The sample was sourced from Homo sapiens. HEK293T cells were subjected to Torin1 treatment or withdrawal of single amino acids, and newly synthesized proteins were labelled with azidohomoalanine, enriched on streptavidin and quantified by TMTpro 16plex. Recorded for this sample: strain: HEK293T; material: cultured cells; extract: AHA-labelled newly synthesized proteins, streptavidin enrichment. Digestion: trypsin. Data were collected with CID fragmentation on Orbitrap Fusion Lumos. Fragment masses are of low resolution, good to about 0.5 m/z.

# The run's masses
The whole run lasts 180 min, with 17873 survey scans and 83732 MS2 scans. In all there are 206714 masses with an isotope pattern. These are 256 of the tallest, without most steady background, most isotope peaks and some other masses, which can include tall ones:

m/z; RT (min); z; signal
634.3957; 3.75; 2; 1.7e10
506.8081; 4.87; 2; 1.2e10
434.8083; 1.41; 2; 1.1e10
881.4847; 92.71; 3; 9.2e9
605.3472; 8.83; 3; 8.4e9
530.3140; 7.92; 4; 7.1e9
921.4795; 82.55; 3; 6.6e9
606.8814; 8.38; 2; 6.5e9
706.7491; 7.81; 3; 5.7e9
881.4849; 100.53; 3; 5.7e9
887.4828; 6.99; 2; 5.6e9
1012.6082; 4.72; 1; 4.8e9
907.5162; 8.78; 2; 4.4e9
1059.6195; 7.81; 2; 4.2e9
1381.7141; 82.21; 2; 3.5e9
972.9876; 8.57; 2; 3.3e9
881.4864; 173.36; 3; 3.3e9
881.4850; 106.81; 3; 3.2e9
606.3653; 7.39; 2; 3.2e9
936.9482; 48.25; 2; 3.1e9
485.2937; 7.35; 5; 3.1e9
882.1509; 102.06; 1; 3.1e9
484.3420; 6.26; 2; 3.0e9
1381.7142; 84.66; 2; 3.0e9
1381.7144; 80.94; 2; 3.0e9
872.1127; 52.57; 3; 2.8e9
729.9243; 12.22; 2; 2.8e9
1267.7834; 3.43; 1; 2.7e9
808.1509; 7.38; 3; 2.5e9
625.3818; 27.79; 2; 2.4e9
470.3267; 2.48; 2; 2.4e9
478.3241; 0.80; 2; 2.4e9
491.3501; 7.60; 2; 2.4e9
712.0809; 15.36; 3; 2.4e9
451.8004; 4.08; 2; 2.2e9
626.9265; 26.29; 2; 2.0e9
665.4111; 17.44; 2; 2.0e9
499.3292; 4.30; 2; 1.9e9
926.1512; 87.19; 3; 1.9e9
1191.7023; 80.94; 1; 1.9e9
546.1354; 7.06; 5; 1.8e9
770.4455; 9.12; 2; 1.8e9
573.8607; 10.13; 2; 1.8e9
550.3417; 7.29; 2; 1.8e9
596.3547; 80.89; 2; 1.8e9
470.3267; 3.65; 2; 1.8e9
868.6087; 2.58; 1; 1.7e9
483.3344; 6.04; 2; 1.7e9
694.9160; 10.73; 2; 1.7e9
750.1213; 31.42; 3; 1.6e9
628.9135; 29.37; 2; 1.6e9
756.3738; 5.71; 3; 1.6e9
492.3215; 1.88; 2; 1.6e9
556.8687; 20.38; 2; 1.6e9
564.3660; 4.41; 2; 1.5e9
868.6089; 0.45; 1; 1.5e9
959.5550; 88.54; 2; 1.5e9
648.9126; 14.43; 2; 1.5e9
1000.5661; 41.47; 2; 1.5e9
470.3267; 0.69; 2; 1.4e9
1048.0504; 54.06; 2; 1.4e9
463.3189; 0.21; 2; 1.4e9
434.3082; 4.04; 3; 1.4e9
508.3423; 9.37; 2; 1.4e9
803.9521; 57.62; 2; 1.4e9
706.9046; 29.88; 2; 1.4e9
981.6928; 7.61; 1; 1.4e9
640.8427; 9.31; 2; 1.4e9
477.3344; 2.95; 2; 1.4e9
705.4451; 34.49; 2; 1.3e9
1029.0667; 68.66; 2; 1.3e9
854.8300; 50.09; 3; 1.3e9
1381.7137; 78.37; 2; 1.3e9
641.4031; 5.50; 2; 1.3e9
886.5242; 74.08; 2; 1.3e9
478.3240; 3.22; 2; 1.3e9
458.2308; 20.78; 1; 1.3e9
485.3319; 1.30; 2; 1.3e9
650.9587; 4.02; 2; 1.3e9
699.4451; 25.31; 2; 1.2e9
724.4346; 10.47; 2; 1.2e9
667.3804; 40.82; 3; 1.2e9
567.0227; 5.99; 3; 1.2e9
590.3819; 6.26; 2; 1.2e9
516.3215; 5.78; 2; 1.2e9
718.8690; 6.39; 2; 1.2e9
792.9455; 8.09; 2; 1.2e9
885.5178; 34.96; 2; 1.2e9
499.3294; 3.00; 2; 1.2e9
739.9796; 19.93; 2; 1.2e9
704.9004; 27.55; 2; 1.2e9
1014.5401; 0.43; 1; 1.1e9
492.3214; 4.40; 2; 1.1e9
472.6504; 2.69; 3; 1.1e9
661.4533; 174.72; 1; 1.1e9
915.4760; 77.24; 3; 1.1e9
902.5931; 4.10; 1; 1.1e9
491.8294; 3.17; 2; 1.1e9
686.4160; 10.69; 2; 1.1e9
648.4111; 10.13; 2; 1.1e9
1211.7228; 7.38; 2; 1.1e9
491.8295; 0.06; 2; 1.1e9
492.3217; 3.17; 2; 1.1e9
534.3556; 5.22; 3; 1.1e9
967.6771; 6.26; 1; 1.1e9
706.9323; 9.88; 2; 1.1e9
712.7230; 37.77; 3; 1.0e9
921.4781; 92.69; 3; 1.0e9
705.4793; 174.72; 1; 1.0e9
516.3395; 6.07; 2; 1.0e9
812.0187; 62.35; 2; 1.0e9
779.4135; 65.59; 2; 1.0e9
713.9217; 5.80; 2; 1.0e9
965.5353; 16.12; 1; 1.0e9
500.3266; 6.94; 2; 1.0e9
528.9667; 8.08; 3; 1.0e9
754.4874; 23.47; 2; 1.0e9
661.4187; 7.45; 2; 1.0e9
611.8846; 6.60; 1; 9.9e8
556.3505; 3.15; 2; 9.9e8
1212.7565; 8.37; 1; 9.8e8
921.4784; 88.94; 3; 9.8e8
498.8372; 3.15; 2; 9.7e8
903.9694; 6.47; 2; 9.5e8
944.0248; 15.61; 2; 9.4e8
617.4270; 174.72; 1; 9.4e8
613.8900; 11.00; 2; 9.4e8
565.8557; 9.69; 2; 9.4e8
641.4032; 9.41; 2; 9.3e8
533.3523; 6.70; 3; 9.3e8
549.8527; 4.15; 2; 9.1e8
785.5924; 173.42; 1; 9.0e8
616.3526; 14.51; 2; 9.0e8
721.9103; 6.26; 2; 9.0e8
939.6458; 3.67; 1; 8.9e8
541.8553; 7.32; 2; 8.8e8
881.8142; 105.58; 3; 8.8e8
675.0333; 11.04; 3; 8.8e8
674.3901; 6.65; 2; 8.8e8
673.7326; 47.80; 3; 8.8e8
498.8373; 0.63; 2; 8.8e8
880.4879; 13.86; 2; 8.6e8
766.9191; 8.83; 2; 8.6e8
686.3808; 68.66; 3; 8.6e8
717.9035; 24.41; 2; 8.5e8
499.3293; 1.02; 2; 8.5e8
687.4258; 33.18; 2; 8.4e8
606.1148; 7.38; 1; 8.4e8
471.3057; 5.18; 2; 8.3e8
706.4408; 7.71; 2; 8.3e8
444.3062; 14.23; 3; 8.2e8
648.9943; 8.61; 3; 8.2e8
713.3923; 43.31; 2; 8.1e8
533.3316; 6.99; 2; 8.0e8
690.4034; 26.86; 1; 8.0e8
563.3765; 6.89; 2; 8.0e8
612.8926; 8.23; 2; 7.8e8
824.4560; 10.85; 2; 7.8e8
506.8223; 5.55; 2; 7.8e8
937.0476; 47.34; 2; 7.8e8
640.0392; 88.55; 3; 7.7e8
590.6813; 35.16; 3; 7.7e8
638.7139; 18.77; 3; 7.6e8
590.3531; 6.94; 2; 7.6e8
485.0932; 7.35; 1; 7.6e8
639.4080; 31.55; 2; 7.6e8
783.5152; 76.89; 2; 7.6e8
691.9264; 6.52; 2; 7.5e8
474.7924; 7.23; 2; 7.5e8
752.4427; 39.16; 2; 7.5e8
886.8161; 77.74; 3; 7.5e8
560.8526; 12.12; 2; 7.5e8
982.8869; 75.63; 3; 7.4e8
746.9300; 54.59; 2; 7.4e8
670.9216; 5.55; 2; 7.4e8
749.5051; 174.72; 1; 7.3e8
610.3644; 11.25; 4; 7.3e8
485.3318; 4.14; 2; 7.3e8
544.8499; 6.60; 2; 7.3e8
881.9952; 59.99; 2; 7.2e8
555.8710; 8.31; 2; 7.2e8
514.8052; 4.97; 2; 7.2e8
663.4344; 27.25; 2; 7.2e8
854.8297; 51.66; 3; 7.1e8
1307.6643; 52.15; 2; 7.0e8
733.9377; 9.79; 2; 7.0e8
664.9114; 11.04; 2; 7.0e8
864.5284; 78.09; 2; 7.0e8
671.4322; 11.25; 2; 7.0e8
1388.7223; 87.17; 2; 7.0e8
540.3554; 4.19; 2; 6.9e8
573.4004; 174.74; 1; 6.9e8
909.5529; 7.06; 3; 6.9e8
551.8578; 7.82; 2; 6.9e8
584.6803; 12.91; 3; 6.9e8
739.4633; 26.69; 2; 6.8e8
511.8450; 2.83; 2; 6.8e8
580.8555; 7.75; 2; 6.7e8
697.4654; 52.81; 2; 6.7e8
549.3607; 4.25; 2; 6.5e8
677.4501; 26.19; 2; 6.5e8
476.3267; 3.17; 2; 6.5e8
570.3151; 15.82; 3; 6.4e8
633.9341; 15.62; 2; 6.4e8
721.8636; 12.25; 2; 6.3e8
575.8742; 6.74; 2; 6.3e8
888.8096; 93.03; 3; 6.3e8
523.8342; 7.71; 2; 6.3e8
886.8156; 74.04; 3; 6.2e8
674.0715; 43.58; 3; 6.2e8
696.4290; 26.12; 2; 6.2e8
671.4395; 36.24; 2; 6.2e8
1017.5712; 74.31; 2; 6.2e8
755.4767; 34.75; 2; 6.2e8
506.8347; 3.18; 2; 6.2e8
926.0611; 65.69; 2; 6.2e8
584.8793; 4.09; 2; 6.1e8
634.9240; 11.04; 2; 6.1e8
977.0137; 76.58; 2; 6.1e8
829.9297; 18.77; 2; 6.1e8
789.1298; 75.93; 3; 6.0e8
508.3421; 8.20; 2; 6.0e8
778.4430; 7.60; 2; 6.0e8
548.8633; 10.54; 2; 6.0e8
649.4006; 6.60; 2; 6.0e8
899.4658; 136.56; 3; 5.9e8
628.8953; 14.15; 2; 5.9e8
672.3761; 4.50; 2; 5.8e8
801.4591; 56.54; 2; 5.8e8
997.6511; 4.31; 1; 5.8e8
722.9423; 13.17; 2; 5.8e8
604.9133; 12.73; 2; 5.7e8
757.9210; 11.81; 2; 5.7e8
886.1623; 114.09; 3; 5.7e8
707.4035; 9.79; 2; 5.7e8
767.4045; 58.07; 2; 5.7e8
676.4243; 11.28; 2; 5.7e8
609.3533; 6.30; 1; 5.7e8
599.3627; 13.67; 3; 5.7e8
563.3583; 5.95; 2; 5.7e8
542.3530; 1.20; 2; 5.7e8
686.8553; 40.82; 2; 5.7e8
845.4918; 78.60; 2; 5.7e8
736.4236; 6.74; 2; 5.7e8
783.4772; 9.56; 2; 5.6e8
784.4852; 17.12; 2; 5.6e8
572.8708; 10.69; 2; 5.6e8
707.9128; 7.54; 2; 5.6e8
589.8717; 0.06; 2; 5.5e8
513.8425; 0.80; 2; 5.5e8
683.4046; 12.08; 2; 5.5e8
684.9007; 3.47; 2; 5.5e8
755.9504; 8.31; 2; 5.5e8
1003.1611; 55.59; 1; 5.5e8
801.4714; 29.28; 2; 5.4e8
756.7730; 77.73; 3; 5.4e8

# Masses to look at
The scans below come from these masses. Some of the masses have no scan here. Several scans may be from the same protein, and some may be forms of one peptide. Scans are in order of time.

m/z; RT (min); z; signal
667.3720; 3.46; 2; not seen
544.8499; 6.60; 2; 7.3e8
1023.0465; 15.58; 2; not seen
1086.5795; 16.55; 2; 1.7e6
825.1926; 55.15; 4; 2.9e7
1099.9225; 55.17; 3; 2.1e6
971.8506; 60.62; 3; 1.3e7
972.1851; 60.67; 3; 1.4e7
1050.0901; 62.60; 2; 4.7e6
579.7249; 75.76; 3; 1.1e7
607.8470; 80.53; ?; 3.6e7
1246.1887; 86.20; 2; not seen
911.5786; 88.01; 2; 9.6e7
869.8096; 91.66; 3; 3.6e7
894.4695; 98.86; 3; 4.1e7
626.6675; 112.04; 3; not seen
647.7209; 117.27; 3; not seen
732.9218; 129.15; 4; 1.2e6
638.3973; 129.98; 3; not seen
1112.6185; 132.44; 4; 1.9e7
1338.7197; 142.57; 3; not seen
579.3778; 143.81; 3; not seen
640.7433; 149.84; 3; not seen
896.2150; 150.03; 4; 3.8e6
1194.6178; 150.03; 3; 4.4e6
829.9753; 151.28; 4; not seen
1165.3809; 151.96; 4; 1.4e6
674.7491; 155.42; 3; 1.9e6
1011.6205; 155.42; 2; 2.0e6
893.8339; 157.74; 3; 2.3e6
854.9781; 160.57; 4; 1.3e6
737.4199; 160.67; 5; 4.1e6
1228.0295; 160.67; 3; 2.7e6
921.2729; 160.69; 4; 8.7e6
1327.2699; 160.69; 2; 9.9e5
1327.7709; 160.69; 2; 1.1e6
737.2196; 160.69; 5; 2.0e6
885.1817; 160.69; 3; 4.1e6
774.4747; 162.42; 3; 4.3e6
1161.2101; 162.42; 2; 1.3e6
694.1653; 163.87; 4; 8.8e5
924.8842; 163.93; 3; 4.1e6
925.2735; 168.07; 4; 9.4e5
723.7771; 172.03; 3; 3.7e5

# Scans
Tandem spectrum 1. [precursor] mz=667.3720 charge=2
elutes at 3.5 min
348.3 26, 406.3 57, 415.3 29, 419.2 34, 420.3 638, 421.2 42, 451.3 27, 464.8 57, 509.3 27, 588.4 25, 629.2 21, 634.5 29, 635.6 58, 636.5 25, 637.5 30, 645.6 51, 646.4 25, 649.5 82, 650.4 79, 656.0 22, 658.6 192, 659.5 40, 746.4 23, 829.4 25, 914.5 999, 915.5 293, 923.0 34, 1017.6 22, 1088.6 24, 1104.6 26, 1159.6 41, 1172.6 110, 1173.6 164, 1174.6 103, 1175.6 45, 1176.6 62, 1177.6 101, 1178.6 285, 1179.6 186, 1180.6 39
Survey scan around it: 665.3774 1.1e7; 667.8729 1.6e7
Ion assignments:
y(8)	746.4
y(10)	914.5
b(1)	420.3
b(3)	588.4
b(8)	1017.6
b(9)	1088.6
b(10)	1159.6
b(6)-18	829.4
parent-18(2+)	658.6
b(1) 13C	421.2
y(10) 13C	915.5
Best match: (tmtpro)-DPAATSVAAAR - near certain, 99%
Source protein: Ubiquitin-conjugating enzyme E2 C (UBE2C, O00762)

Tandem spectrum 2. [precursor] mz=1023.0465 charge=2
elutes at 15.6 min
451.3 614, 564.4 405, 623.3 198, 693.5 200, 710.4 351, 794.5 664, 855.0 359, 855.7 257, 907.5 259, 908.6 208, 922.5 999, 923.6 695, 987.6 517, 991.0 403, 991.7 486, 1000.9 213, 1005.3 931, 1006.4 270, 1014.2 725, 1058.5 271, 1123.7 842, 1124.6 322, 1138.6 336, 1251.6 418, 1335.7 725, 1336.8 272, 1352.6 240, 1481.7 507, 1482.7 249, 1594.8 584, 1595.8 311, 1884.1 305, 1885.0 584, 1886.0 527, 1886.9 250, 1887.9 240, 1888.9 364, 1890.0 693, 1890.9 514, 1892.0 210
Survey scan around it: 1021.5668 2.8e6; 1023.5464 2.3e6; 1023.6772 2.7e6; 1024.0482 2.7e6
Ion assignments:
y(1)	451.3
y(2)	564.4
y(3)	693.5
y(4)	794.5
y(5)	907.5
y(7)	1123.7
y(9)	1335.7
b(4)	623.3
b(5)	710.4
b(7)	922.5
b(9)	1138.6
b(10)	1251.6
b(11)	1352.6
b(12)	1481.7
b(13)	1594.8
parent-18(2+)	1014.2
b(7) 13C	923.6
y(7) 13C	1124.6
y(9) 13C	1336.8
b(12) 13C	1482.7
b(13) 13C	1595.8
Best match: (tmtpro)-SGSSSPDSEITELK(tmtpro) - near certain, 99%
Source protein: CTP synthase 1 (CTPS1, P17812)

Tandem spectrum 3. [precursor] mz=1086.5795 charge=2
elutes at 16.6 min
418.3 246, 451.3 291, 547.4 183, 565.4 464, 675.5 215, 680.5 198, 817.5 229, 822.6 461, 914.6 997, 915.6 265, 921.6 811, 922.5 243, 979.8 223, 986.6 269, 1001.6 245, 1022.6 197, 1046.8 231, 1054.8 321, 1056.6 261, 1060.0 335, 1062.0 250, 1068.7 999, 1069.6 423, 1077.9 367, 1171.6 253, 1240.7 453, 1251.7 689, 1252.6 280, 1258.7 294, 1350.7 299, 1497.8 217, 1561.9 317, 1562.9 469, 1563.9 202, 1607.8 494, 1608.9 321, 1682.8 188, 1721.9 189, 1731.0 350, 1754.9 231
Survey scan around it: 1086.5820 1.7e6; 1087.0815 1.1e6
Ion assignments:
y(1)	451.3
y(2)	565.4
y(3)	680.5
y(4)	817.5
y(5)	914.6
y(6)	1001.6
y(8)	1251.7
y(9)	1350.7
y(10)	1497.8
y(12)	1754.9
b(1)	418.3
b(3)	675.5
b(4)	822.6
b(5)	921.6
b(7)	1171.6
b(8)	1258.7
b(11)	1607.8
b(12)	1721.9
b(8)-18	1240.7
a(6)	1056.6
b(2) or y(2)-18	547.4
parent-18(2+)	1077.9
y(5) 13C	915.6
b(5) 13C	922.5
y(8) 13C	1252.6
b(11) 13C	1608.9
Best match: (tmtpro)-IEQFVYSSPHDNK(tmtpro) - near certain, 99%
Source protein: Serine--tRNA ligase, cytoplasmic (SARS1, P49591)

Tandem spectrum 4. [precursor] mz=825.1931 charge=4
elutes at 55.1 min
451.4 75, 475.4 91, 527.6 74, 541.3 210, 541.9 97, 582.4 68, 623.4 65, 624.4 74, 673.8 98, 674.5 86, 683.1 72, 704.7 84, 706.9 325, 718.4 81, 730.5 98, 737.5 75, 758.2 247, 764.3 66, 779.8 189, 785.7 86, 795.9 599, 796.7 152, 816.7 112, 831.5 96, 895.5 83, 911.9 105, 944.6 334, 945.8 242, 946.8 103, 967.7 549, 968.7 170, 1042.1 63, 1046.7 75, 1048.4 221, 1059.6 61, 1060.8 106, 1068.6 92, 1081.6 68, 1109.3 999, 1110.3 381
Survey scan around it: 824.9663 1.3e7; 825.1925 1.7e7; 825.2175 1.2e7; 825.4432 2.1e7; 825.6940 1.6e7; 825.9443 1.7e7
Ion assignments:
y(5)(2+)	475.4
y(7)(2+)	582.4
y(9)(2+)	704.7
y(14)(2+)	967.7
y(16)(2+)	1060.8
y(17)(2+)	1109.3
y(18)(3+)	785.7
b(4)	718.4
b(6)	944.6
b(7)	1081.6
b(7)(2+)	541.3
b(10)(2+)	683.1
b(23)(3+)	1042.1
y(6)-18	1046.7
b(5) or b(13)(2+)	831.5
b(6) 13C	945.8
Best match: (tmtpro)-EIGNLLHPSVPISNDEDVDNK(tmtpro)VER - very likely, 90%
Source protein: Serine--tRNA ligase, cytoplasmic (SARS1, P49591)

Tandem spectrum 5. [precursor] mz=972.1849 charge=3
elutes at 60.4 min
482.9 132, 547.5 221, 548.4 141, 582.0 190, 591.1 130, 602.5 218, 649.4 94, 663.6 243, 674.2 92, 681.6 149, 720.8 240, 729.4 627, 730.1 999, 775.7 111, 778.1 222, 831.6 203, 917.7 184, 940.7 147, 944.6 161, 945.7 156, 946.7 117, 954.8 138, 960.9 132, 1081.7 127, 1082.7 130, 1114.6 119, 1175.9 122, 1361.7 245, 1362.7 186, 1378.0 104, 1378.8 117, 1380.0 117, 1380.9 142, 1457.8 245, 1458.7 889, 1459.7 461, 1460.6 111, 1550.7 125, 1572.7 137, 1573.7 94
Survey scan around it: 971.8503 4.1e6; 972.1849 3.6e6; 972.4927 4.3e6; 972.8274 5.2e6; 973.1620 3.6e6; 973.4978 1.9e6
Ion assignments:
y(11)	1550.7
y(14)(2+)	917.7
b(6)	944.6
b(7)	1081.7
b(10)-18(2+)	674.2
b(2) or y(2)-18	547.5
b(5) or b(13)(2+)	831.6
b(19)(2+) or y(19)-18(2+)	1175.9
Best match: (tmtpro)-EIGNLLHPSVPISN(deam)DEDVDNK(tmtpro) - long shot, 30%; else (tmtpro)-EIGNLLHPSVPISNDEDVDN(deam)K(tmtpro) - long shot, 15%
Source protein: Serine--tRNA ligase, cytoplasmic (SARS1, P49591), if the peptide is right

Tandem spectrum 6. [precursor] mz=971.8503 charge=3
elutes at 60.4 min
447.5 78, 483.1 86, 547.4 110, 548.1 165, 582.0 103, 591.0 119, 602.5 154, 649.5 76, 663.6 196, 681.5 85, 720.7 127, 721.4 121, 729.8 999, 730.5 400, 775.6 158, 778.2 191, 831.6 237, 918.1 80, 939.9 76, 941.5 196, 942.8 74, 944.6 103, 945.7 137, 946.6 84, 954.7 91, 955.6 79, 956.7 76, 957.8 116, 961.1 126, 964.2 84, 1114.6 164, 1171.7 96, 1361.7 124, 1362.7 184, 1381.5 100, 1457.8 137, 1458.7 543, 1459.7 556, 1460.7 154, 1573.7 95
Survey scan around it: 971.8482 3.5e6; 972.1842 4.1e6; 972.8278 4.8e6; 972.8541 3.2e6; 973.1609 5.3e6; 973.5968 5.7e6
Ion assignments:
y(11)(2+)	775.6
b(2)	547.4
b(6)	944.6
b(5) or b(13)(2+)	831.6
Best match: (tmtpro)-EIGNLLHPSVPISNDEDVDNK(tmtpro) - very likely, 90%
Source protein: Serine--tRNA ligase, cytoplasmic (SARS1, P49591)

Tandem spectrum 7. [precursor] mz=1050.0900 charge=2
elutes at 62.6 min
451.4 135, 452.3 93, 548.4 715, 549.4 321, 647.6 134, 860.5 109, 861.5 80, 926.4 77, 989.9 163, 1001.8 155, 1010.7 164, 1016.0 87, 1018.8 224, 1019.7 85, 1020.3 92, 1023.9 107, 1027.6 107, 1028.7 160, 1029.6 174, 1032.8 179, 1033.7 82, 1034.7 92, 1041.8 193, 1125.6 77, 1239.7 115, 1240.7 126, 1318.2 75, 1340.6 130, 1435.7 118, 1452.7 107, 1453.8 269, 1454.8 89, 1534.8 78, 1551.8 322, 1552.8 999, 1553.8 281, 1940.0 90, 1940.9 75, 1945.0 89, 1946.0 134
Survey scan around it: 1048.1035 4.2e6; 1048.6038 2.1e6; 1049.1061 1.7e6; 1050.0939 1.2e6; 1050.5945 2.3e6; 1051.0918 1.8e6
Ion assignments:
y(1)	451.4
y(2)	548.4
y(3)	647.6
b(10)	1452.7
b(11)	1551.8
b(10)-17	1435.7
b(11)-17	1534.8
y(2) 13C	549.4
Best match: (tmtpro)-FGTEWAQNTIVPK(tmtpro) - very likely, 90%
Source protein: Serine/threonine-protein phosphatase 2A 65 kDa regulatory subunit A beta isoform (PPP2R1B, P30154)

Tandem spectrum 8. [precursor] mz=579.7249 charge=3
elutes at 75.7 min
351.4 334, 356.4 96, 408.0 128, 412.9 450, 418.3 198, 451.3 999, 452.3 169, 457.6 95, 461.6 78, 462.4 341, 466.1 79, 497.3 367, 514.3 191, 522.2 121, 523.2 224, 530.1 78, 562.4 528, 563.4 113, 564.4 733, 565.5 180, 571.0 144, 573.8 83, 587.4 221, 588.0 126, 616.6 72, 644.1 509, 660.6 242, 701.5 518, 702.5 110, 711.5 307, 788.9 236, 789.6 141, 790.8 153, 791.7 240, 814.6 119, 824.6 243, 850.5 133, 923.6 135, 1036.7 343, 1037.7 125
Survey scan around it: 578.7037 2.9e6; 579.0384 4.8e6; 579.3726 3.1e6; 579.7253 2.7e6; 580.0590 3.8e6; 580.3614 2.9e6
Ion assignments:
y(1)	451.3
y(2)	564.4
y(3)	701.5
y(3)(2+)	351.4
y(4)	814.6
y(4)(2+)	408.0
y(5)(2+)	457.6
y(6)(2+)	514.3
y(9)(2+)	660.6
b(1)	418.3
b(4)	711.5
b(4)(2+)	356.4
b(5)	824.6
b(5)(2+)	412.9
b(6)	923.6
b(6)(2+)	462.4
b(7)	1036.7
b(8)(2+)	587.4
b(9)(2+)	644.1
parent-18(3+)	573.8
y(1) 13C	452.3
y(2) 13C	565.5
y(3) 13C	702.5
b(7) 13C	1037.7
Best match: (tmtpro)-LPPVLVLHLK(tmtpro) - near certain, 99%
Source protein: Ubiquitin carboxyl-terminal hydrolase 10 (USP10, Q14694)

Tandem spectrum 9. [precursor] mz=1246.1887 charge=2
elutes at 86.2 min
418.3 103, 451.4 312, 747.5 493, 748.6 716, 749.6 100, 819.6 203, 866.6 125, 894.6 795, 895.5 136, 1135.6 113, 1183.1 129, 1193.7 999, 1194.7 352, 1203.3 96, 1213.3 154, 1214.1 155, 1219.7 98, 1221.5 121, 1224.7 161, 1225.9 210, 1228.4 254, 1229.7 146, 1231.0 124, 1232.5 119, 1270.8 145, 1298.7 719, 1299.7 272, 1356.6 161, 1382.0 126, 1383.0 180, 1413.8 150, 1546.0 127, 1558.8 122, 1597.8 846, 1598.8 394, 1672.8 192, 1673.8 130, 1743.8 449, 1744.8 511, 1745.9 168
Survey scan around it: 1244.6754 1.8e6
Ion assignments:
y(1)	451.4
y(4)	748.6
y(5)	819.6
y(8)	1193.7
y(9)	1356.6
y(10)	1413.8
y(12)	1597.8
b(1)	418.3
b(4)	747.5
b(5)	894.6
b(8)	1135.6
b(9)	1298.7
b(11)	1558.8
b(12)	1672.8
b(13)	1743.8
a(5)	866.6
y(4) 13C	749.6
b(5) 13C	895.5
y(8) 13C	1194.7
b(9) 13C	1299.7
y(12) 13C	1598.8
b(12) 13C	1673.8
Best match: (tmtpro)-LSLEFPSGYPYNAPTVK(tmtpro) - near certain, 99%
Source protein: Ubiquitin-conjugating enzyme E2 C (UBE2C, O00762)

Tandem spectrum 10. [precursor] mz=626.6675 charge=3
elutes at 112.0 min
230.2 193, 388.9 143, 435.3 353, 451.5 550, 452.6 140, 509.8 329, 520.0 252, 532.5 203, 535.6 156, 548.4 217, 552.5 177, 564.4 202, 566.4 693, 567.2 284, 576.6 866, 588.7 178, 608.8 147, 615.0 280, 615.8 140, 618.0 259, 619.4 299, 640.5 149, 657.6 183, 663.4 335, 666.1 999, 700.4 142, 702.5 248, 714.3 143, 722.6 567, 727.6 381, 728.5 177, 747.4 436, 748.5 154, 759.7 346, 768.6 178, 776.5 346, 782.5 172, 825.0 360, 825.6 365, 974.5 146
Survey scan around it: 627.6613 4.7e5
Ion assignments:
y(3)	435.3
y(4)	548.4
y(5)	619.4
y(6)	747.4
y(8)	974.5
y(10)(2+)	608.8
b(3)	663.4
b(4)	776.5
b(4)(2+)	388.9
b(6)(2+)	509.8
b(7)(2+)	566.4
b(9)(2+)	666.1
b(10)(2+)	722.6
y(6) 13C	748.5
Best match: (tmtpro)-DGWIQNLQALMER - very likely, 90%
Source protein: Tuberin (TSC2, P49815)

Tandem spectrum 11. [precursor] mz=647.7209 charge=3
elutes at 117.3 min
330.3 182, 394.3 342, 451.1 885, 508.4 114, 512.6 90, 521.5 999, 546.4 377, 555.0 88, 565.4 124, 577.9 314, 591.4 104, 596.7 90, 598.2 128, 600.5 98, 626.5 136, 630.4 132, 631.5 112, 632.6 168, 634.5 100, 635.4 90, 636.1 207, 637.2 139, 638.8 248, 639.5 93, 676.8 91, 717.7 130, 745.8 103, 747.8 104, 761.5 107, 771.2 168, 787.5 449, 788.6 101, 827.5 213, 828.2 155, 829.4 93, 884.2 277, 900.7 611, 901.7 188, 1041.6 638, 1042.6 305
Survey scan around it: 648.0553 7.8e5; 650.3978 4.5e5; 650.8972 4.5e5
Ion assignments:
y(9)	1041.6
y(9)(2+)	521.5
y(10)(2+)	577.9
b(2)	546.4
b(4)	787.5
b(4)(2+)	394.3
b(5)	900.7
b(5)(2+)	451.1
b(8)(2+)	600.5
b(11)(2+)	771.2
b(12)(2+)	827.5
b(13)(2+)	884.2
y(5)-17	626.5
b(8)-18(2+)	591.4
b(4) 13C	788.6
b(5) 13C	901.7
y(9) 13C	1042.6
Best match: (tmtpro)-LQIQLPDSVNQLLR - very likely, 90%
Source protein: Transmembrane protein 214 (TMEM214, Q6NUQ4)

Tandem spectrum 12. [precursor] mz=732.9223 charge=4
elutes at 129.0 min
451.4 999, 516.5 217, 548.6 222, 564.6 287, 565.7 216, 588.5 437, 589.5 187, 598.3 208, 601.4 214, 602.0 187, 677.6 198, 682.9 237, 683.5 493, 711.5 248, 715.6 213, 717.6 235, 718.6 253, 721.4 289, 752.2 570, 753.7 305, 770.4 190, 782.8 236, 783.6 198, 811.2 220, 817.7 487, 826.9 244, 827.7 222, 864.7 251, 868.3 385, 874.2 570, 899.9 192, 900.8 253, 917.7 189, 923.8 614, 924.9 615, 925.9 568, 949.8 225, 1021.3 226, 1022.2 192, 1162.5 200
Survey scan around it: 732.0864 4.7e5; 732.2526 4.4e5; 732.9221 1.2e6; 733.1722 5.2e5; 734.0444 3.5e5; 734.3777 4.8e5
Ion assignments:
y(1)	451.4
y(2)	588.5
y(5)	917.7
y(6)(2+)	516.5
b(3)	717.6
b(9)(2+)	868.3
b(10)(2+)	949.8
y(2) 13C	589.5
Best match: (tmtpro)-WLIELIK(tmtpro)DDYNETVHK(tmtpro) - very likely, 90%
Source protein: Serine/threonine-protein kinase TBK1 (TBK1, Q9UHD2)

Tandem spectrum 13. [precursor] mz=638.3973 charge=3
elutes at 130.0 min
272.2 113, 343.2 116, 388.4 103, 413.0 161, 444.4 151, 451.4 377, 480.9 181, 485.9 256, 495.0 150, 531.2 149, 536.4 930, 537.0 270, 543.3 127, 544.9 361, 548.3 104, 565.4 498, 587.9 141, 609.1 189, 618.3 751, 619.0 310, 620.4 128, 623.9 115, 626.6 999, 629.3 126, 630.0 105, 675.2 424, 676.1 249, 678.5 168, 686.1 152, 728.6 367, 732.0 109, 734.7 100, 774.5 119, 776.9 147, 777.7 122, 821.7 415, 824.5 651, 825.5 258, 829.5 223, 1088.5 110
Ion assignments:
y(2)	272.2
y(3)	343.2
y(5)	543.3
y(8)	824.5
y(8)(2+)	413.0
b(5)	774.5
b(6)(2+)	444.4
b(7)(2+)	495.0
b(11)(2+)	686.1
b(14)(2+)	821.7
b(8)-18(2+)	536.4
b(13)-18(2+)	776.9
y(8) 13C	825.5
Best match: (tmtpro)-SGLLVLTTPLASLAPR - very likely, 90%
Source protein: Bifunctional coenzyme A synthase (COASY, Q13057)

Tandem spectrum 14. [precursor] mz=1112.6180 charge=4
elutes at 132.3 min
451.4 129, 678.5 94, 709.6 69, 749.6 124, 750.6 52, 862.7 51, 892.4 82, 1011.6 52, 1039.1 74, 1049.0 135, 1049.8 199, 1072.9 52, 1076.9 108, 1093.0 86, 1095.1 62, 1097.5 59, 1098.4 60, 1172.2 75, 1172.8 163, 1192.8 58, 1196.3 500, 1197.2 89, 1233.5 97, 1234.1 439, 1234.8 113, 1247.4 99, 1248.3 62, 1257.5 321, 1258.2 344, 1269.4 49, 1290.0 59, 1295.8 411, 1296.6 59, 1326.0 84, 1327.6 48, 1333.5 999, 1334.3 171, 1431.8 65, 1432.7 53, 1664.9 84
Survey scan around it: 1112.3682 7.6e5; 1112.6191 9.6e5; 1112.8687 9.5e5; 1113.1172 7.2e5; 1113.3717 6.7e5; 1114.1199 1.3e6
Ion assignments:
y(1)	451.4
y(3)	678.5
y(4)	749.6
y(5)	862.7
y(22)(2+)	1333.5
b(22)(2+)	1664.9
b(24)(3+)	1172.2
b(26)(3+)	1233.5
y(11)-17	1431.8
a(1)	709.6
y(7) or b(11)(2+)	1049.0
y(4) 13C	750.6
y(11)-17 13C	1432.7
Best match: (tmtpro)-K(tmtpro)K(tmtpro)EPVGDDESVPENVLSFDDLTADALANLK(tmtpro) with an M+1 precursor - toss-up, 55%; else (tmtpro)-K(tmtpro)K(tmtpro)EPVGDDESVPEN(deam)VLSFDDLTADALANLK(tmtpro) - long shot, 15%
Source protein: Serine--tRNA ligase, cytoplasmic (SARS1, P49591), if the peptide is right

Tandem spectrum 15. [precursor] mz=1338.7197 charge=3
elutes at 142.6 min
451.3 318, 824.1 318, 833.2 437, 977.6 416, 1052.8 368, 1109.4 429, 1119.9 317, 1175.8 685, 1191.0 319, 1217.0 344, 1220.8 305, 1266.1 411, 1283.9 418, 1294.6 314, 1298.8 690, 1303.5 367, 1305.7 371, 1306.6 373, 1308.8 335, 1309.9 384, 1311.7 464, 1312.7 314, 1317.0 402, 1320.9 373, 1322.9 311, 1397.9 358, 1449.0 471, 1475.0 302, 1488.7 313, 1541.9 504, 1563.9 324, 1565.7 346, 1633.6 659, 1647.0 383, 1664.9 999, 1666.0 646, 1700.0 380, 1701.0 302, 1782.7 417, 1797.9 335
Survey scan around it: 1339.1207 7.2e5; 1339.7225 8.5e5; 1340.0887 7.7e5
Ion assignments:
y(1)	451.3
y(9)	1220.8
y(12)	1563.9
y(14)	1797.9
y(19)(2+)	1175.8
b(10)	1664.9
b(10)(2+)	833.2
b(14)(2+)	1052.8
b(15)(2+)	1109.4
b(18)(2+)	1283.9
b(20)(2+)	1397.9
b(25)(2+)	1633.6
b(28)(2+)	1782.7
y(8) or b(5)	1119.9
b(10) 13C	1666.0
Best match: (tmtpro)-K(tmtpro)EPVGDDESVPENVLSFDDLTADALANLK(tmtpro) - very likely, 90%
Source protein: Serine--tRNA ligase, cytoplasmic (SARS1, P49591)

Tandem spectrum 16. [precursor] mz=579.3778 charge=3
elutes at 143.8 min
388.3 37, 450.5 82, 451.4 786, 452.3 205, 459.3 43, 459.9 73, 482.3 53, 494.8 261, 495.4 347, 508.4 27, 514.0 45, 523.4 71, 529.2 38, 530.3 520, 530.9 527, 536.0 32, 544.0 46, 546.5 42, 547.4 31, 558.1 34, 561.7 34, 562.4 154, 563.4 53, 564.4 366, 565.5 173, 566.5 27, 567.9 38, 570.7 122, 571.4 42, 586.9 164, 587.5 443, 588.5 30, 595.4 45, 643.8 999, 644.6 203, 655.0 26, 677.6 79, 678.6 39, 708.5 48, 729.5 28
Ion assignments:
y(1)	451.4
y(2)	564.4
y(3)	677.6
b(7)(2+)	494.8
b(8)(2+)	530.3
b(9)(2+)	586.9
b(10)(2+)	643.8
b(6)-18(2+)	450.5
y(1) 13C	452.3
y(2) 13C	565.5
y(3) 13C	678.6
Best match: (tmtpro)-VALDTLAALLK(tmtpro) - very likely, 90%
Source protein: Cytosolic carboxypeptidase 1 (AGTPBP1, Q9UPW5)

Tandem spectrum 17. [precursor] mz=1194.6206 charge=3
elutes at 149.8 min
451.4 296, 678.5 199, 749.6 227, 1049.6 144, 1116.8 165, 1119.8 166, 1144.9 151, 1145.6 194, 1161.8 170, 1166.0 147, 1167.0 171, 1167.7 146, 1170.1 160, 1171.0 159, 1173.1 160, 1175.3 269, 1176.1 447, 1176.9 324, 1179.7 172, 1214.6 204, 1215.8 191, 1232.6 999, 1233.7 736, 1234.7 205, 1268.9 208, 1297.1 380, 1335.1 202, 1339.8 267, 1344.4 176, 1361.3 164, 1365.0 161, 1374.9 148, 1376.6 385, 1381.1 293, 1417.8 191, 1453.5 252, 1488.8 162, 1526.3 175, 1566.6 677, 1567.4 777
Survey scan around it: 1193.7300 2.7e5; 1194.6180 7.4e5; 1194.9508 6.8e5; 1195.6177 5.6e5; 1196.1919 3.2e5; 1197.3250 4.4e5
Compared with scan 15, the neutral mass is about 432.30 Da lighter. Shared peaks include that scan's y(1). Moved by the same mass, divided by the ion's charge: that scan's b(10) to 1232.6 (b(9) here), b(28)(2+) to 1566.6 (b(27)(2+) here).
Ion assignments:
y(1)	451.4
y(3)	678.5
y(4)	749.6
y(8)	1119.8
y(21)(2+)	1268.9
y(26)(2+)	1526.3
b(9)	1232.6
b(27)(2+)	1566.6
b(9)-18	1214.6
b(9) 13C	1233.7
Best match: (tmtpro)-EPVGDDESVPENVLSFDDLTADALANLK(tmtpro) - very likely, 90%
Source protein: Serine--tRNA ligase, cytoplasmic (SARS1, P49591)

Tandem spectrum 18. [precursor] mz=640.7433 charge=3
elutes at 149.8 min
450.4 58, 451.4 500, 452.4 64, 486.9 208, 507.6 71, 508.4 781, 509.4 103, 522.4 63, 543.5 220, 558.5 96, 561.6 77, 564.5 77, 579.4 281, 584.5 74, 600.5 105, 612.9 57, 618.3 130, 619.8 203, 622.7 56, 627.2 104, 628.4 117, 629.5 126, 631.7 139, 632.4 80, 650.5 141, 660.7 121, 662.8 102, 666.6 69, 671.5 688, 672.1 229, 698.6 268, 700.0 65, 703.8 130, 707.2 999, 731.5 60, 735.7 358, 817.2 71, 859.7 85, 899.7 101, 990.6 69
Ion assignments:
y(1)	451.4
y(2)	508.4
y(3)	579.4
y(4)	650.5
b(4)	731.5
b(5)	859.7
b(6)(2+)	486.9
b(7)(2+)	543.5
b(10)(2+)	671.5
b(11)(2+)	707.2
b(12)(2+)	735.7
y(4)-18	632.4
b(8)(2+) or b(3)-18	600.5
y(1) 13C	452.4
y(2) 13C	509.4
Best match: (tmtpro)-SIILQLLNAAAGK(tmtpro) - near certain, 99%
Source protein: Mitogen-activated protein kinase kinase kinase 4 (MAP3K4, Q9Y6R4)

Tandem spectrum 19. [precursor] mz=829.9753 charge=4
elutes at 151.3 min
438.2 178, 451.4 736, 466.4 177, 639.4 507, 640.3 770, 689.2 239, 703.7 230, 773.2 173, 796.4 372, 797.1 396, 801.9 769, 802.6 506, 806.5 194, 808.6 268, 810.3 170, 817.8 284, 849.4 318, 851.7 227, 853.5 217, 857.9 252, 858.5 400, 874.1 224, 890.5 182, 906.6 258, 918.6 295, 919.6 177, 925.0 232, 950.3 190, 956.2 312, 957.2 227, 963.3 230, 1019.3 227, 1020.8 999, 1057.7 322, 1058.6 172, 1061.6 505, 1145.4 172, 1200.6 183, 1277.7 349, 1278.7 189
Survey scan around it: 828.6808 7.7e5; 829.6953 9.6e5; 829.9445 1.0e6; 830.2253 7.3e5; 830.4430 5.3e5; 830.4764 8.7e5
Ion assignments:
y(1)	451.4
y(12)(2+)	801.9
y(13)(2+)	851.7
y(17)(2+)	1020.8
b(9)	1277.7
b(13)(2+)	808.6
b(14)(2+)	857.9
b(15)(2+)	906.6
y(16)-18(2+)	963.3
b(9) 13C	1278.7
Best match: (tmtpro)-FEVDVVGNIPAGLVPPVAPNTQLFSK(tmtpro) - toss-up, 60%
Source protein: Solute carrier family 26 member 6 (SLC26A6, Q9BXS9), if the peptide is right

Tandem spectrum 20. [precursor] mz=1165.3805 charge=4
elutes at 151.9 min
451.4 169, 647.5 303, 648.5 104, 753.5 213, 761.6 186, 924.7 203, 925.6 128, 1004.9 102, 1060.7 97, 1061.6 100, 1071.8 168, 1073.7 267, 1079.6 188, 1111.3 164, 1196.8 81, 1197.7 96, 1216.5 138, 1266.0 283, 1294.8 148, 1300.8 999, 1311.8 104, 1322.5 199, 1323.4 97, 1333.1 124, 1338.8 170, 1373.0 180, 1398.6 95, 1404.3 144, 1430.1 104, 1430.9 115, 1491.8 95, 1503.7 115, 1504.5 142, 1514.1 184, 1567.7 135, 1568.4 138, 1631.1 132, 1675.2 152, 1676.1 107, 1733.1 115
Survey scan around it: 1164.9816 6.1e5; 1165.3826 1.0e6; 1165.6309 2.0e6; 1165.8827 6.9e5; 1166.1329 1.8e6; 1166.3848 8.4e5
Ion assignments:
y(1)	451.4
y(3)	647.5
y(4)	761.6
y(5)	924.7
y(8)	1196.8
y(9)	1311.8
b(4)	753.5
b(7)	1060.7
b(16)(2+)	1004.9
b(24)(2+)	1430.1
b(25)(2+)	1503.7
b(26)(2+)	1567.7
y(9)-17	1294.8
y(3) 13C	648.5
y(5) 13C	925.6
Best match: (tmtpro)-STFLPPLPTSVQNLAHPPEVVLTDFQTLDGSQYNPVK(tmtpro) - very likely, 90%
Source protein: Bifunctional coenzyme A synthase (COASY, Q13057)

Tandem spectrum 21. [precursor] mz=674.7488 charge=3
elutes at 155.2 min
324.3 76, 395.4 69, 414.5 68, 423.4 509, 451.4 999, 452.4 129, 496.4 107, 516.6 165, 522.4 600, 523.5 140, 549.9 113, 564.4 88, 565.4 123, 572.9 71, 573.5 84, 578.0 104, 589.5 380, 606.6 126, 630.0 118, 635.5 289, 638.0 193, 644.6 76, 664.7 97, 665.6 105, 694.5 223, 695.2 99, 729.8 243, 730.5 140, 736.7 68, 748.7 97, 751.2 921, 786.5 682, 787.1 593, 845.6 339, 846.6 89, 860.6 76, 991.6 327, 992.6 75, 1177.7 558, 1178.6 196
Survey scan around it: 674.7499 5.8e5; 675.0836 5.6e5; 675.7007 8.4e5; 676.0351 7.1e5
Ion assignments:
y(1)	451.4
y(2)	522.4
y(3)	635.5
y(4)	748.7
y(5)	845.6
y(5)(2+)	423.4
y(6)(2+)	516.6
b(5)	860.6
b(6)	991.6
b(6)(2+)	496.4
b(7)	1177.7
b(7)(2+)	589.5
b(8)(2+)	638.0
b(9)(2+)	694.5
b(10)(2+)	751.2
b(11)(2+)	786.5
y(7)-18(2+)	572.9
y(1) 13C	452.4
y(2) 13C	523.5
y(5) 13C	846.6
b(6) 13C	992.6
b(7) 13C	1178.6
Best match: (tmtpro)-ILTDIMWPIIAK(tmtpro) - near certain, 99%
Source protein: Bifunctional coenzyme A synthase (COASY, Q13057)

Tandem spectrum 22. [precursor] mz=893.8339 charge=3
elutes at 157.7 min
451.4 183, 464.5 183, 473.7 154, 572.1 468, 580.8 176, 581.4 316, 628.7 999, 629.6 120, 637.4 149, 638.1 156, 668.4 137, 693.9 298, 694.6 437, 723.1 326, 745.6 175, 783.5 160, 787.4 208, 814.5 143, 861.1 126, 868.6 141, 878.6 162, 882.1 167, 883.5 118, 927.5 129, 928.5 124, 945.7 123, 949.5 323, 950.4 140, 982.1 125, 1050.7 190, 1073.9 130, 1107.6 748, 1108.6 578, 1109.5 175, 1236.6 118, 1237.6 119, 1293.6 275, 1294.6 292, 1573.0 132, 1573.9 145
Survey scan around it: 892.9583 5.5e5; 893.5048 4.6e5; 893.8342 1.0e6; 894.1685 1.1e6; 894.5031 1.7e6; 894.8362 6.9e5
Ion assignments:
y(5)	581.4
y(6)	668.4
y(7)	783.5
y(10)	1107.6
y(11)	1236.6
y(12)	1293.6
b(4)	745.6
b(6)	945.7
b(7)	1073.9
b(12)	1573.0
b(12)(2+)	787.4
b(15)(2+)	949.5
y(8)-18	878.6
b(5)-18	814.5
b(6)-18	927.5
b(14)-18(2+)	883.5
y(10) 13C	1108.6
b(12) 13C	1573.9
Best match: (tmtpro)-TILLSIQSLLGEPNIDSPLNTH - very likely, 90%
Source protein: Ubiquitin-conjugating enzyme E2 C (UBE2C, O00762)

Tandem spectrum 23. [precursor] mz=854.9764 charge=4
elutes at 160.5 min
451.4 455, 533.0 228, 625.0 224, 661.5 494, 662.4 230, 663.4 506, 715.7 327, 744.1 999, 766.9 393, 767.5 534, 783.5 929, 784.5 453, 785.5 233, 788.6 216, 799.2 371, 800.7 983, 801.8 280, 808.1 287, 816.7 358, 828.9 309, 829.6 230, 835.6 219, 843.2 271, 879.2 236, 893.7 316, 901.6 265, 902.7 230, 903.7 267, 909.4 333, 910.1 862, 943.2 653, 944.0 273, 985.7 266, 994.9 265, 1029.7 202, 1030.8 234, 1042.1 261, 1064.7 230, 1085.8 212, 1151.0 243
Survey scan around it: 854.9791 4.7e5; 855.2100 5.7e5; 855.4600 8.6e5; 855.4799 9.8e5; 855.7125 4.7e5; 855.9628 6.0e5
Ion assignments:
y(7)	783.5
y(14)(2+)	766.9
y(15)(2+)	816.7
y(17)(2+)	909.4
y(19)(2+)	994.9
b(5)	788.6
b(6)	901.6
b(7)	1064.7
b(7)(2+)	533.0
b(14)(2+)	893.7
b(15)(2+)	943.2
y(19)-18(2+)	985.7
y(7) 13C	784.5
Best match: (tmtpro)-LASVLLYSDYGIGEVPVEPLDVPLPSTIR - very likely, 90%
Source protein: Bifunctional coenzyme A synthase (COASY, Q13057)

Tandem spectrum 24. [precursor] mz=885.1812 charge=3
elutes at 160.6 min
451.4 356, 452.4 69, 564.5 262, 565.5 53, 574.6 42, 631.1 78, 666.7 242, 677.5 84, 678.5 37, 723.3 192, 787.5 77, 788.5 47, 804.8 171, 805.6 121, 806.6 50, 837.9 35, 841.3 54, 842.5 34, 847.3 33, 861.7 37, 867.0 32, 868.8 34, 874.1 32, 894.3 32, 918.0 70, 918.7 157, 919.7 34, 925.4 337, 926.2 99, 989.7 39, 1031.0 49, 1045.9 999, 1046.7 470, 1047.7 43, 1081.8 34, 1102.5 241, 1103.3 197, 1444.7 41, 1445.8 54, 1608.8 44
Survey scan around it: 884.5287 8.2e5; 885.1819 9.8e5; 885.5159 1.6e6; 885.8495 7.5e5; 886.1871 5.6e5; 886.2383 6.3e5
Ion assignments:
y(1)	451.4
y(2)	564.5
y(3)	677.5
y(4)	805.6
y(5)	918.7
y(6)	1046.7
b(8)(2+)	631.1
b(9)(2+)	666.7
b(10)	1444.7
b(10)(2+)	723.3
b(11)(2+)	804.8
b(13)(2+)	925.4
b(15)(2+)	1045.9
b(16)(2+)	1102.5
y(4)-18	787.5
y(12)-18(2+)	874.1
y(1) 13C	452.4
y(2) 13C	565.5
y(3) 13C	678.5
y(4) 13C	806.6
y(5) 13C	919.7
y(6) 13C	1047.7
Best match: (tmtpro)-LENDLEELALYQIQLLK(tmtpro) - very likely, 90%
Source protein: Bifunctional coenzyme A synthase (COASY, Q13057)

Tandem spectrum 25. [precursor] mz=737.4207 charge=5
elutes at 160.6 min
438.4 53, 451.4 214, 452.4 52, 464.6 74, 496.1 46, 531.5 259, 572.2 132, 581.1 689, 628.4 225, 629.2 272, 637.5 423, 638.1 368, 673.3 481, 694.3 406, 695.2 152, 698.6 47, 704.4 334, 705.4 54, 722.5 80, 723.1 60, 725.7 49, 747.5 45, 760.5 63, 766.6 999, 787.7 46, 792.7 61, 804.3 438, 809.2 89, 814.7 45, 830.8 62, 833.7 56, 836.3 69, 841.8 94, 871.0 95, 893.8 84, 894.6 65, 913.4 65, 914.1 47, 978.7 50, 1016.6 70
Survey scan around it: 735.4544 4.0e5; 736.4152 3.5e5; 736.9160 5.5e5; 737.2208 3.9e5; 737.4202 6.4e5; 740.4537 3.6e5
Ion assignments:
y(1)	451.4
y(2)	637.5
y(13)(2+)	893.8
y(16)(3+)	704.4
y(20)(3+)	841.8
y(1) 13C	452.4
Best match: (tmtpro)-TILLSIQSLLGEPNIDSPLNTHAAELWK(tmtpro) with an M+1 precursor - likely, 70%; else (tmtpro)-TILLSIQSLLGEPNIDSPLN(deam)THAAELWK(tmtpro) - long shot, 10%
Source protein: Ubiquitin-conjugating enzyme E2 C (UBE2C, O00762), if the peptide is right

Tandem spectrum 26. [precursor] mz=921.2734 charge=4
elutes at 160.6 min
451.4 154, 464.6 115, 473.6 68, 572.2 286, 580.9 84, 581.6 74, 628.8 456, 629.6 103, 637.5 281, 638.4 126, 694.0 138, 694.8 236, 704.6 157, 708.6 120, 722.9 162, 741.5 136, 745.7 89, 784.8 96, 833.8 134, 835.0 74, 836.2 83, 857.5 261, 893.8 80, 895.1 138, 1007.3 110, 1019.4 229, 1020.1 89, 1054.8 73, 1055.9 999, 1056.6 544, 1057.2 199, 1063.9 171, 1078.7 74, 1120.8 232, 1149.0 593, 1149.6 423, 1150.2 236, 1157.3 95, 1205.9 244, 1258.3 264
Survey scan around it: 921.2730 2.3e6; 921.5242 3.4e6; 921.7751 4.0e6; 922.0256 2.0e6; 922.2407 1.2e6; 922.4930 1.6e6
Ion assignments:
y(1)	451.4
y(2)	637.5
y(13)(2+)	893.8
y(15)(2+)	1007.3
y(16)(2+)	1055.9
y(18)(2+)	1149.0
b(4)	745.7
b(6)(2+)	473.6
b(7)-17	1056.6
y(2) 13C	638.4
Best match: (tmtpro)-TILLSIQSLLGEPNIDSPLNTHAAELWK(tmtpro) - very likely, 90%
Source protein: Ubiquitin-conjugating enzyme E2 C (UBE2C, O00762)

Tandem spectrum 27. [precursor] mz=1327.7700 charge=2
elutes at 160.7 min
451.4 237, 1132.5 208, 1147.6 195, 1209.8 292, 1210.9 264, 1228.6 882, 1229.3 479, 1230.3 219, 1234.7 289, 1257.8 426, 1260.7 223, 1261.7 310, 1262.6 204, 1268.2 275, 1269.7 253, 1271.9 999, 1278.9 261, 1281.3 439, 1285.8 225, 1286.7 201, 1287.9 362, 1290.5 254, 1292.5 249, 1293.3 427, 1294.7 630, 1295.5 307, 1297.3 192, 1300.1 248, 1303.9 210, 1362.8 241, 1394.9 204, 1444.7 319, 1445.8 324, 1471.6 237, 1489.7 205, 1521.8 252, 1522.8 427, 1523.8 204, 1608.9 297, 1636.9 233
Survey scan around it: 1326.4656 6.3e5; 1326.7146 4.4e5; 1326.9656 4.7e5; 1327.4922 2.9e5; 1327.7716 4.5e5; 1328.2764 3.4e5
Ion assignments:
y(1)	451.4
y(7)	1209.8
b(7)	1147.6
b(8)	1260.7
b(10)	1444.7
y(7) 13C	1210.9
b(10) 13C	1445.8
Best match: (tmtpro)-LENDLEELALYQIQLLK(tmtpro) with an M+1 precursor - long shot, 30%; else (tmtpro)-IAGFDERVTVMASLRRPK(tmtpro) - long shot, 20%; else (tmtpro)-LENDLEELALYQIQ(deam)LLK(tmtpro) - long shot, 10%; else (tmtpro)-LENDLEELALYQ(deam)IQLLK(tmtpro) - long shot, 5%
Source protein: Bifunctional coenzyme A synthase (COASY, Q13057), if the peptide is right

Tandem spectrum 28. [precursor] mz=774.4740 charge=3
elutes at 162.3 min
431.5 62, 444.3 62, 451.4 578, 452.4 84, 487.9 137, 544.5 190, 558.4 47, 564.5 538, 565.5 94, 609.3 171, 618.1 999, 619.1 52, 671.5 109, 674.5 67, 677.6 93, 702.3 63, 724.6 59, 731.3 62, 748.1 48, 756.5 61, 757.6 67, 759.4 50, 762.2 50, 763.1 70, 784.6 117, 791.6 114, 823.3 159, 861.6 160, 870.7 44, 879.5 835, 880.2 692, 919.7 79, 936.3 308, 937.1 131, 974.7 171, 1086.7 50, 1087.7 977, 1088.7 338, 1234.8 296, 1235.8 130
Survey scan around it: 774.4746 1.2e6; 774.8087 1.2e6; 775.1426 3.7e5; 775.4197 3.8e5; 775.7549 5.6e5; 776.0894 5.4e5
Ion assignments:
y(1)	451.4
y(2)	564.5
y(3)	677.6
y(4)	791.6
y(5)	919.7
y(8)	1234.8
y(8)(2+)	618.1
y(9)(2+)	674.5
y(10)(2+)	731.3
b(5)	861.6
b(6)	974.7
b(6)(2+)	487.9
b(7)	1087.7
b(7)(2+)	544.5
b(12)(2+)	823.3
b(13)(2+)	879.5
b(14)(2+)	936.3
b(13)-18(2+)	870.7
y(1) 13C	452.4
y(2) 13C	565.5
b(7) 13C	1088.7
y(8) 13C	1235.8
Best match: (tmtpro)-ITLNDLIPAFQNLLK(tmtpro) - near certain, 99%
Source protein: Serine/threonine-protein phosphatase 2A 65 kDa regulatory subunit A beta isoform (PPP2R1B, P30154)

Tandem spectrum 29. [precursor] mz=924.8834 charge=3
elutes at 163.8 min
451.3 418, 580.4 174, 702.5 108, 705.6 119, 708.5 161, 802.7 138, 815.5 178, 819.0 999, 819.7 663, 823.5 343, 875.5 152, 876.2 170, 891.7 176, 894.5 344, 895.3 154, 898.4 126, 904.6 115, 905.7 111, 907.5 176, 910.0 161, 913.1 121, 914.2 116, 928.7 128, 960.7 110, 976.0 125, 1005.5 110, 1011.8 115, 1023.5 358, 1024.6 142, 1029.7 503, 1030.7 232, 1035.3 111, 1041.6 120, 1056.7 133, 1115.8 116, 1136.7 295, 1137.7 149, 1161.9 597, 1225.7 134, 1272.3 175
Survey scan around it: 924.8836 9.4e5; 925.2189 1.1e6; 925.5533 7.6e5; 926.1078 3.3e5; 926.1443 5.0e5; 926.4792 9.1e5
Ion assignments:
y(1)	451.3
y(2)	580.4
y(3)	708.5
y(4)	823.5
y(5)	894.5
y(6)	1023.5
y(7)	1136.7
b(4)	702.5
b(5)	815.5
b(6)	928.7
b(7)	1029.7
b(9)	1225.7
b(11)(2+)	705.6
b(13)(2+)	819.0
b(14)(2+)	875.5
b(16)(2+)	976.0
b(19)(2+)	1161.9
y(6)-18	1005.5
y(5) 13C	895.3
y(6) 13C	1024.6
b(7) 13C	1030.7
y(7) 13C	1137.7
Best match: (tmtpro)-GLQVLLTPVLANILEADQEK(tmtpro) - near certain, 99%
Source protein: Serine/threonine-protein kinase TBK1 (TBK1, Q9UHD2)

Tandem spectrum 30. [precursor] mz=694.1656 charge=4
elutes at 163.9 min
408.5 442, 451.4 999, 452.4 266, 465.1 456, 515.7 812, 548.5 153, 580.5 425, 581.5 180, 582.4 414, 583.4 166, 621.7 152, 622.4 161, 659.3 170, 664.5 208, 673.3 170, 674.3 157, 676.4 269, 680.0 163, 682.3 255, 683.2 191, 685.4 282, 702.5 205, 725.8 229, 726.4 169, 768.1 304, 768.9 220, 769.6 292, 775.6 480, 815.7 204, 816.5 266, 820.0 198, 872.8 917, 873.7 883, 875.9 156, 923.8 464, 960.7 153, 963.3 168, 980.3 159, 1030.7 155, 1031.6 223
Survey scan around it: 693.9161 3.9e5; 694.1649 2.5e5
Ion assignments:
y(1)	451.4
y(2)	580.5
y(13)(2+)	872.8
b(4)	702.5
b(5)(2+)	408.5
b(14)(2+)	875.9
b(4)-17	685.4
y(1) 13C	452.4
y(2) 13C	581.5
Best match: (tmtpro)-GLQVLLTPVLANILEADQEK(tmtpro) with an M+1 precursor - likely, 75%
Source protein: Serine/threonine-protein kinase TBK1 (TBK1, Q9UHD2), if the peptide is right

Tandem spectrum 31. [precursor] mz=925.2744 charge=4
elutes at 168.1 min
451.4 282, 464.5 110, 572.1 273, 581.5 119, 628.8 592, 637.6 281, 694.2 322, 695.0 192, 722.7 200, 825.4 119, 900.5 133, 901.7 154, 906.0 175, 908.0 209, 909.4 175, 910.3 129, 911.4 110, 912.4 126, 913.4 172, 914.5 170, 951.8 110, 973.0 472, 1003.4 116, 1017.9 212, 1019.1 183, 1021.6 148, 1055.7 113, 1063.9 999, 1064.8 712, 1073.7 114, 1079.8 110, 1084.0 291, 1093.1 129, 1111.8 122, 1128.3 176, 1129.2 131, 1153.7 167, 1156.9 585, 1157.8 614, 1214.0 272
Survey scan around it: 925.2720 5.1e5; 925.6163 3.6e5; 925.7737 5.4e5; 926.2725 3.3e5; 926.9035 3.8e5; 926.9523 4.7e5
Ion assignments:
y(1)	451.4
y(6)	1021.6
y(13)(2+)	901.7
y(16)(2+)	1063.9
y(17)(2+)	1128.3
y(18)(2+)	1156.9
b(7)	1073.7
b(10)(2+)	694.2
y(7)-17	1157.8
b(7)-18	1055.7
y(2) or b(9)(2+)	637.6
Best match: (tmtpro)-TILLSIQSLLGEPNIDSPLNTH(ox)AAELWK(tmtpro) - long shot, 30%
Source protein: Ubiquitin-conjugating enzyme E2 C (UBE2C, O00762), if the peptide is right

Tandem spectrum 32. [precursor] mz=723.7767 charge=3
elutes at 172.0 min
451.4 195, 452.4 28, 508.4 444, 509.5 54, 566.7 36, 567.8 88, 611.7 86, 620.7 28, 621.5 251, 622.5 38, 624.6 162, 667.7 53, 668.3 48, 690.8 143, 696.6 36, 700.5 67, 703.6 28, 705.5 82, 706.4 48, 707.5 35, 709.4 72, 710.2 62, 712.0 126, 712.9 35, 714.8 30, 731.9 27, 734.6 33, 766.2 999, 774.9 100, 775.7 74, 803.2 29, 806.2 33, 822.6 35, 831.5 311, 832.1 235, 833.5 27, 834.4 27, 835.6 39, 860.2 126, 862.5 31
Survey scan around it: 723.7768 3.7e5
Ion assignments:
y(1)	451.4
y(2)	508.4
y(3)	621.5
y(5)	835.6
b(6)	833.5
b(9)(2+)	567.8
b(10)(2+)	624.6
b(13)(2+)	774.9
b(14)(2+)	831.5
b(15)(2+)	860.2
b(13)-18(2+)	766.2
y(1) 13C	452.4
y(2) 13C	509.5
y(3) 13C	622.5
Best match: (tmtpro)-SALASVIMGLSTILGK(tmtpro) - very likely, 90%
Source protein: Serine/threonine-protein phosphatase 2A 65 kDa regulatory subunit A beta isoform (PPP2R1B, P30154)

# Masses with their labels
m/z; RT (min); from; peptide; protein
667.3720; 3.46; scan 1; (tmtpro)-DPAATSVAAAR; UBE2C
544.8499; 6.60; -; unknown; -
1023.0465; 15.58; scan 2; (tmtpro)-SGSSSPDSEITELK(tmtpro); CTPS1
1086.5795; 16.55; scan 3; (tmtpro)-IEQFVYSSPHDNK(tmtpro); SARS1
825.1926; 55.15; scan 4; (tmtpro)-EIGNLLHPSVPISNDEDVDNK(tmtpro)VER; SARS1
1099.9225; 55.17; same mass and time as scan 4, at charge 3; (tmtpro)-EIGNLLHPSVPISNDEDVDNK(tmtpro)VER; SARS1
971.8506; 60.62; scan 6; (tmtpro)-EIGNLLHPSVPISNDEDVDNK(tmtpro); SARS1
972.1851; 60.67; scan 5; (tmtpro)-EIGNLLHPSVPISN(deam)DEDVDNK(tmtpro) (only a guess); SARS1, if the peptide is right
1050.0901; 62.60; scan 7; (tmtpro)-FGTEWAQNTIVPK(tmtpro); PPP2R1B
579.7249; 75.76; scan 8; (tmtpro)-LPPVLVLHLK(tmtpro); USP10
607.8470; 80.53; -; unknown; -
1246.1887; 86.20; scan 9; (tmtpro)-LSLEFPSGYPYNAPTVK(tmtpro); UBE2C
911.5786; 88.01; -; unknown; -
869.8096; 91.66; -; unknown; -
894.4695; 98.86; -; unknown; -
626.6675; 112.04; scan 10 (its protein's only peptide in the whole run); (tmtpro)-DGWIQNLQALMER; TSC2 (rests on one peptide)
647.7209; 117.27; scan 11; (tmtpro)-LQIQLPDSVNQLLR; TMEM214
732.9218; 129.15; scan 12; (tmtpro)-WLIELIK(tmtpro)DDYNETVHK(tmtpro); TBK1
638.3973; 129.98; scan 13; (tmtpro)-SGLLVLTTPLASLAPR; COASY
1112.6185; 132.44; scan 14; (tmtpro)-K(tmtpro)K(tmtpro)EPVGDDESVPENVLSFDDLTADALANLK(tmtpro) with an M+1 precursor (uncertain); SARS1, if the peptide is right
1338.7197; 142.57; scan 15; (tmtpro)-K(tmtpro)EPVGDDESVPENVLSFDDLTADALANLK(tmtpro); SARS1
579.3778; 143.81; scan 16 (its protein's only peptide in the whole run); (tmtpro)-VALDTLAALLK(tmtpro); AGTPBP1 (rests on one peptide)
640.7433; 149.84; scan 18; (tmtpro)-SIILQLLNAAAGK(tmtpro); MAP3K4
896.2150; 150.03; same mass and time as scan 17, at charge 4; (tmtpro)-EPVGDDESVPENVLSFDDLTADALANLK(tmtpro); SARS1
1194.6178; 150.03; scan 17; (tmtpro)-EPVGDDESVPENVLSFDDLTADALANLK(tmtpro); SARS1
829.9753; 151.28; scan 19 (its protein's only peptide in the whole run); (tmtpro)-FEVDVVGNIPAGLVPPVAPNTQLFSK(tmtpro) (uncertain); SLC26A6, if the peptide is right (rests on one peptide)
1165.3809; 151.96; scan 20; (tmtpro)-STFLPPLPTSVQNLAHPPEVVLTDFQTLDGSQYNPVK(tmtpro); COASY
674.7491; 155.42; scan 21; (tmtpro)-ILTDIMWPIIAK(tmtpro); COASY
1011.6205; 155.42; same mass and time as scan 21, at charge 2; (tmtpro)-ILTDIMWPIIAK(tmtpro); COASY
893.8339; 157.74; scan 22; (tmtpro)-TILLSIQSLLGEPNIDSPLNTH; UBE2C
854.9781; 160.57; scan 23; (tmtpro)-LASVLLYSDYGIGEVPVEPLDVPLPSTIR; COASY
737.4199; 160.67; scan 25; (tmtpro)-TILLSIQSLLGEPNIDSPLNTHAAELWK(tmtpro) with an M+1 precursor (uncertain); UBE2C, if the peptide is right
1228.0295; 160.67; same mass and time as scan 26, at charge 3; (tmtpro)-TILLSIQSLLGEPNIDSPLNTHAAELWK(tmtpro); UBE2C
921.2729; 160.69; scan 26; (tmtpro)-TILLSIQSLLGEPNIDSPLNTHAAELWK(tmtpro); UBE2C
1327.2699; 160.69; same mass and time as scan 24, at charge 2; (tmtpro)-LENDLEELALYQIQLLK(tmtpro); COASY
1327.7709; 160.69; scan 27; (tmtpro)-LENDLEELALYQIQLLK(tmtpro) with an M+1 precursor (only a guess); COASY, if the peptide is right
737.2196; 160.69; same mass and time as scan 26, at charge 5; (tmtpro)-TILLSIQSLLGEPNIDSPLNTHAAELWK(tmtpro); UBE2C
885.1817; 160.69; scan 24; (tmtpro)-LENDLEELALYQIQLLK(tmtpro); COASY
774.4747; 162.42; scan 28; (tmtpro)-ITLNDLIPAFQNLLK(tmtpro); PPP2R1B
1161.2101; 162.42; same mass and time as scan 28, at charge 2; (tmtpro)-ITLNDLIPAFQNLLK(tmtpro); PPP2R1B
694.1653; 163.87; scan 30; (tmtpro)-GLQVLLTPVLANILEADQEK(tmtpro) with an M+1 precursor (uncertain); TBK1, if the peptide is right
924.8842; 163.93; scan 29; (tmtpro)-GLQVLLTPVLANILEADQEK(tmtpro); TBK1
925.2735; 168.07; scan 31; (tmtpro)-TILLSIQSLLGEPNIDSPLNTH(ox)AAELWK(tmtpro) (only a guess); UBE2C, if the peptide is right
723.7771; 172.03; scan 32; (tmtpro)-SALASVIMGLSTILGK(tmtpro); PPP2R1B

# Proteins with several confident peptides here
- Scans 1, 9, 22 and 26: 4 peptides of Ubiquitin-conjugating enzyme E2 C (UBE2C, O00762). These scans cover residues 7-17, 81-97 and 130-157 of its 179 residues. Scans 25 and 31 may belong here too.
- Scans 3, 4, 6, 15 and 17: 5 peptides of Serine--tRNA ligase, cytoplasmic (SARS1, P49591). These scans cover residues 71-99, 134-157 and 324-336 of its 514 residues. Scans 5 and 14 may belong here too.
- Scans 7, 28 and 32: 3 peptides of Serine/threonine-protein phosphatase 2A 65 kDa regulatory subunit A beta isoform (PPP2R1B, P30154). These scans cover residues 290-304, 355-370 and 485-497 of its 601 residues.
- Scans 12 and 29: 2 peptides of Serine/threonine-protein kinase TBK1 (TBK1, Q9UHD2). These scans cover residues 272-291 and 445-460 of its 729 residues. Scan 30 may belong here too.
- Scans 13, 20, 21, 23 and 24: 5 peptides of Bifunctional coenzyme A synthase (COASY, Q13057). These scans cover residues 6-21, 94-130, 147-175, 303-319 and 439-450 of its 564 residues. Scan 27 may belong here too.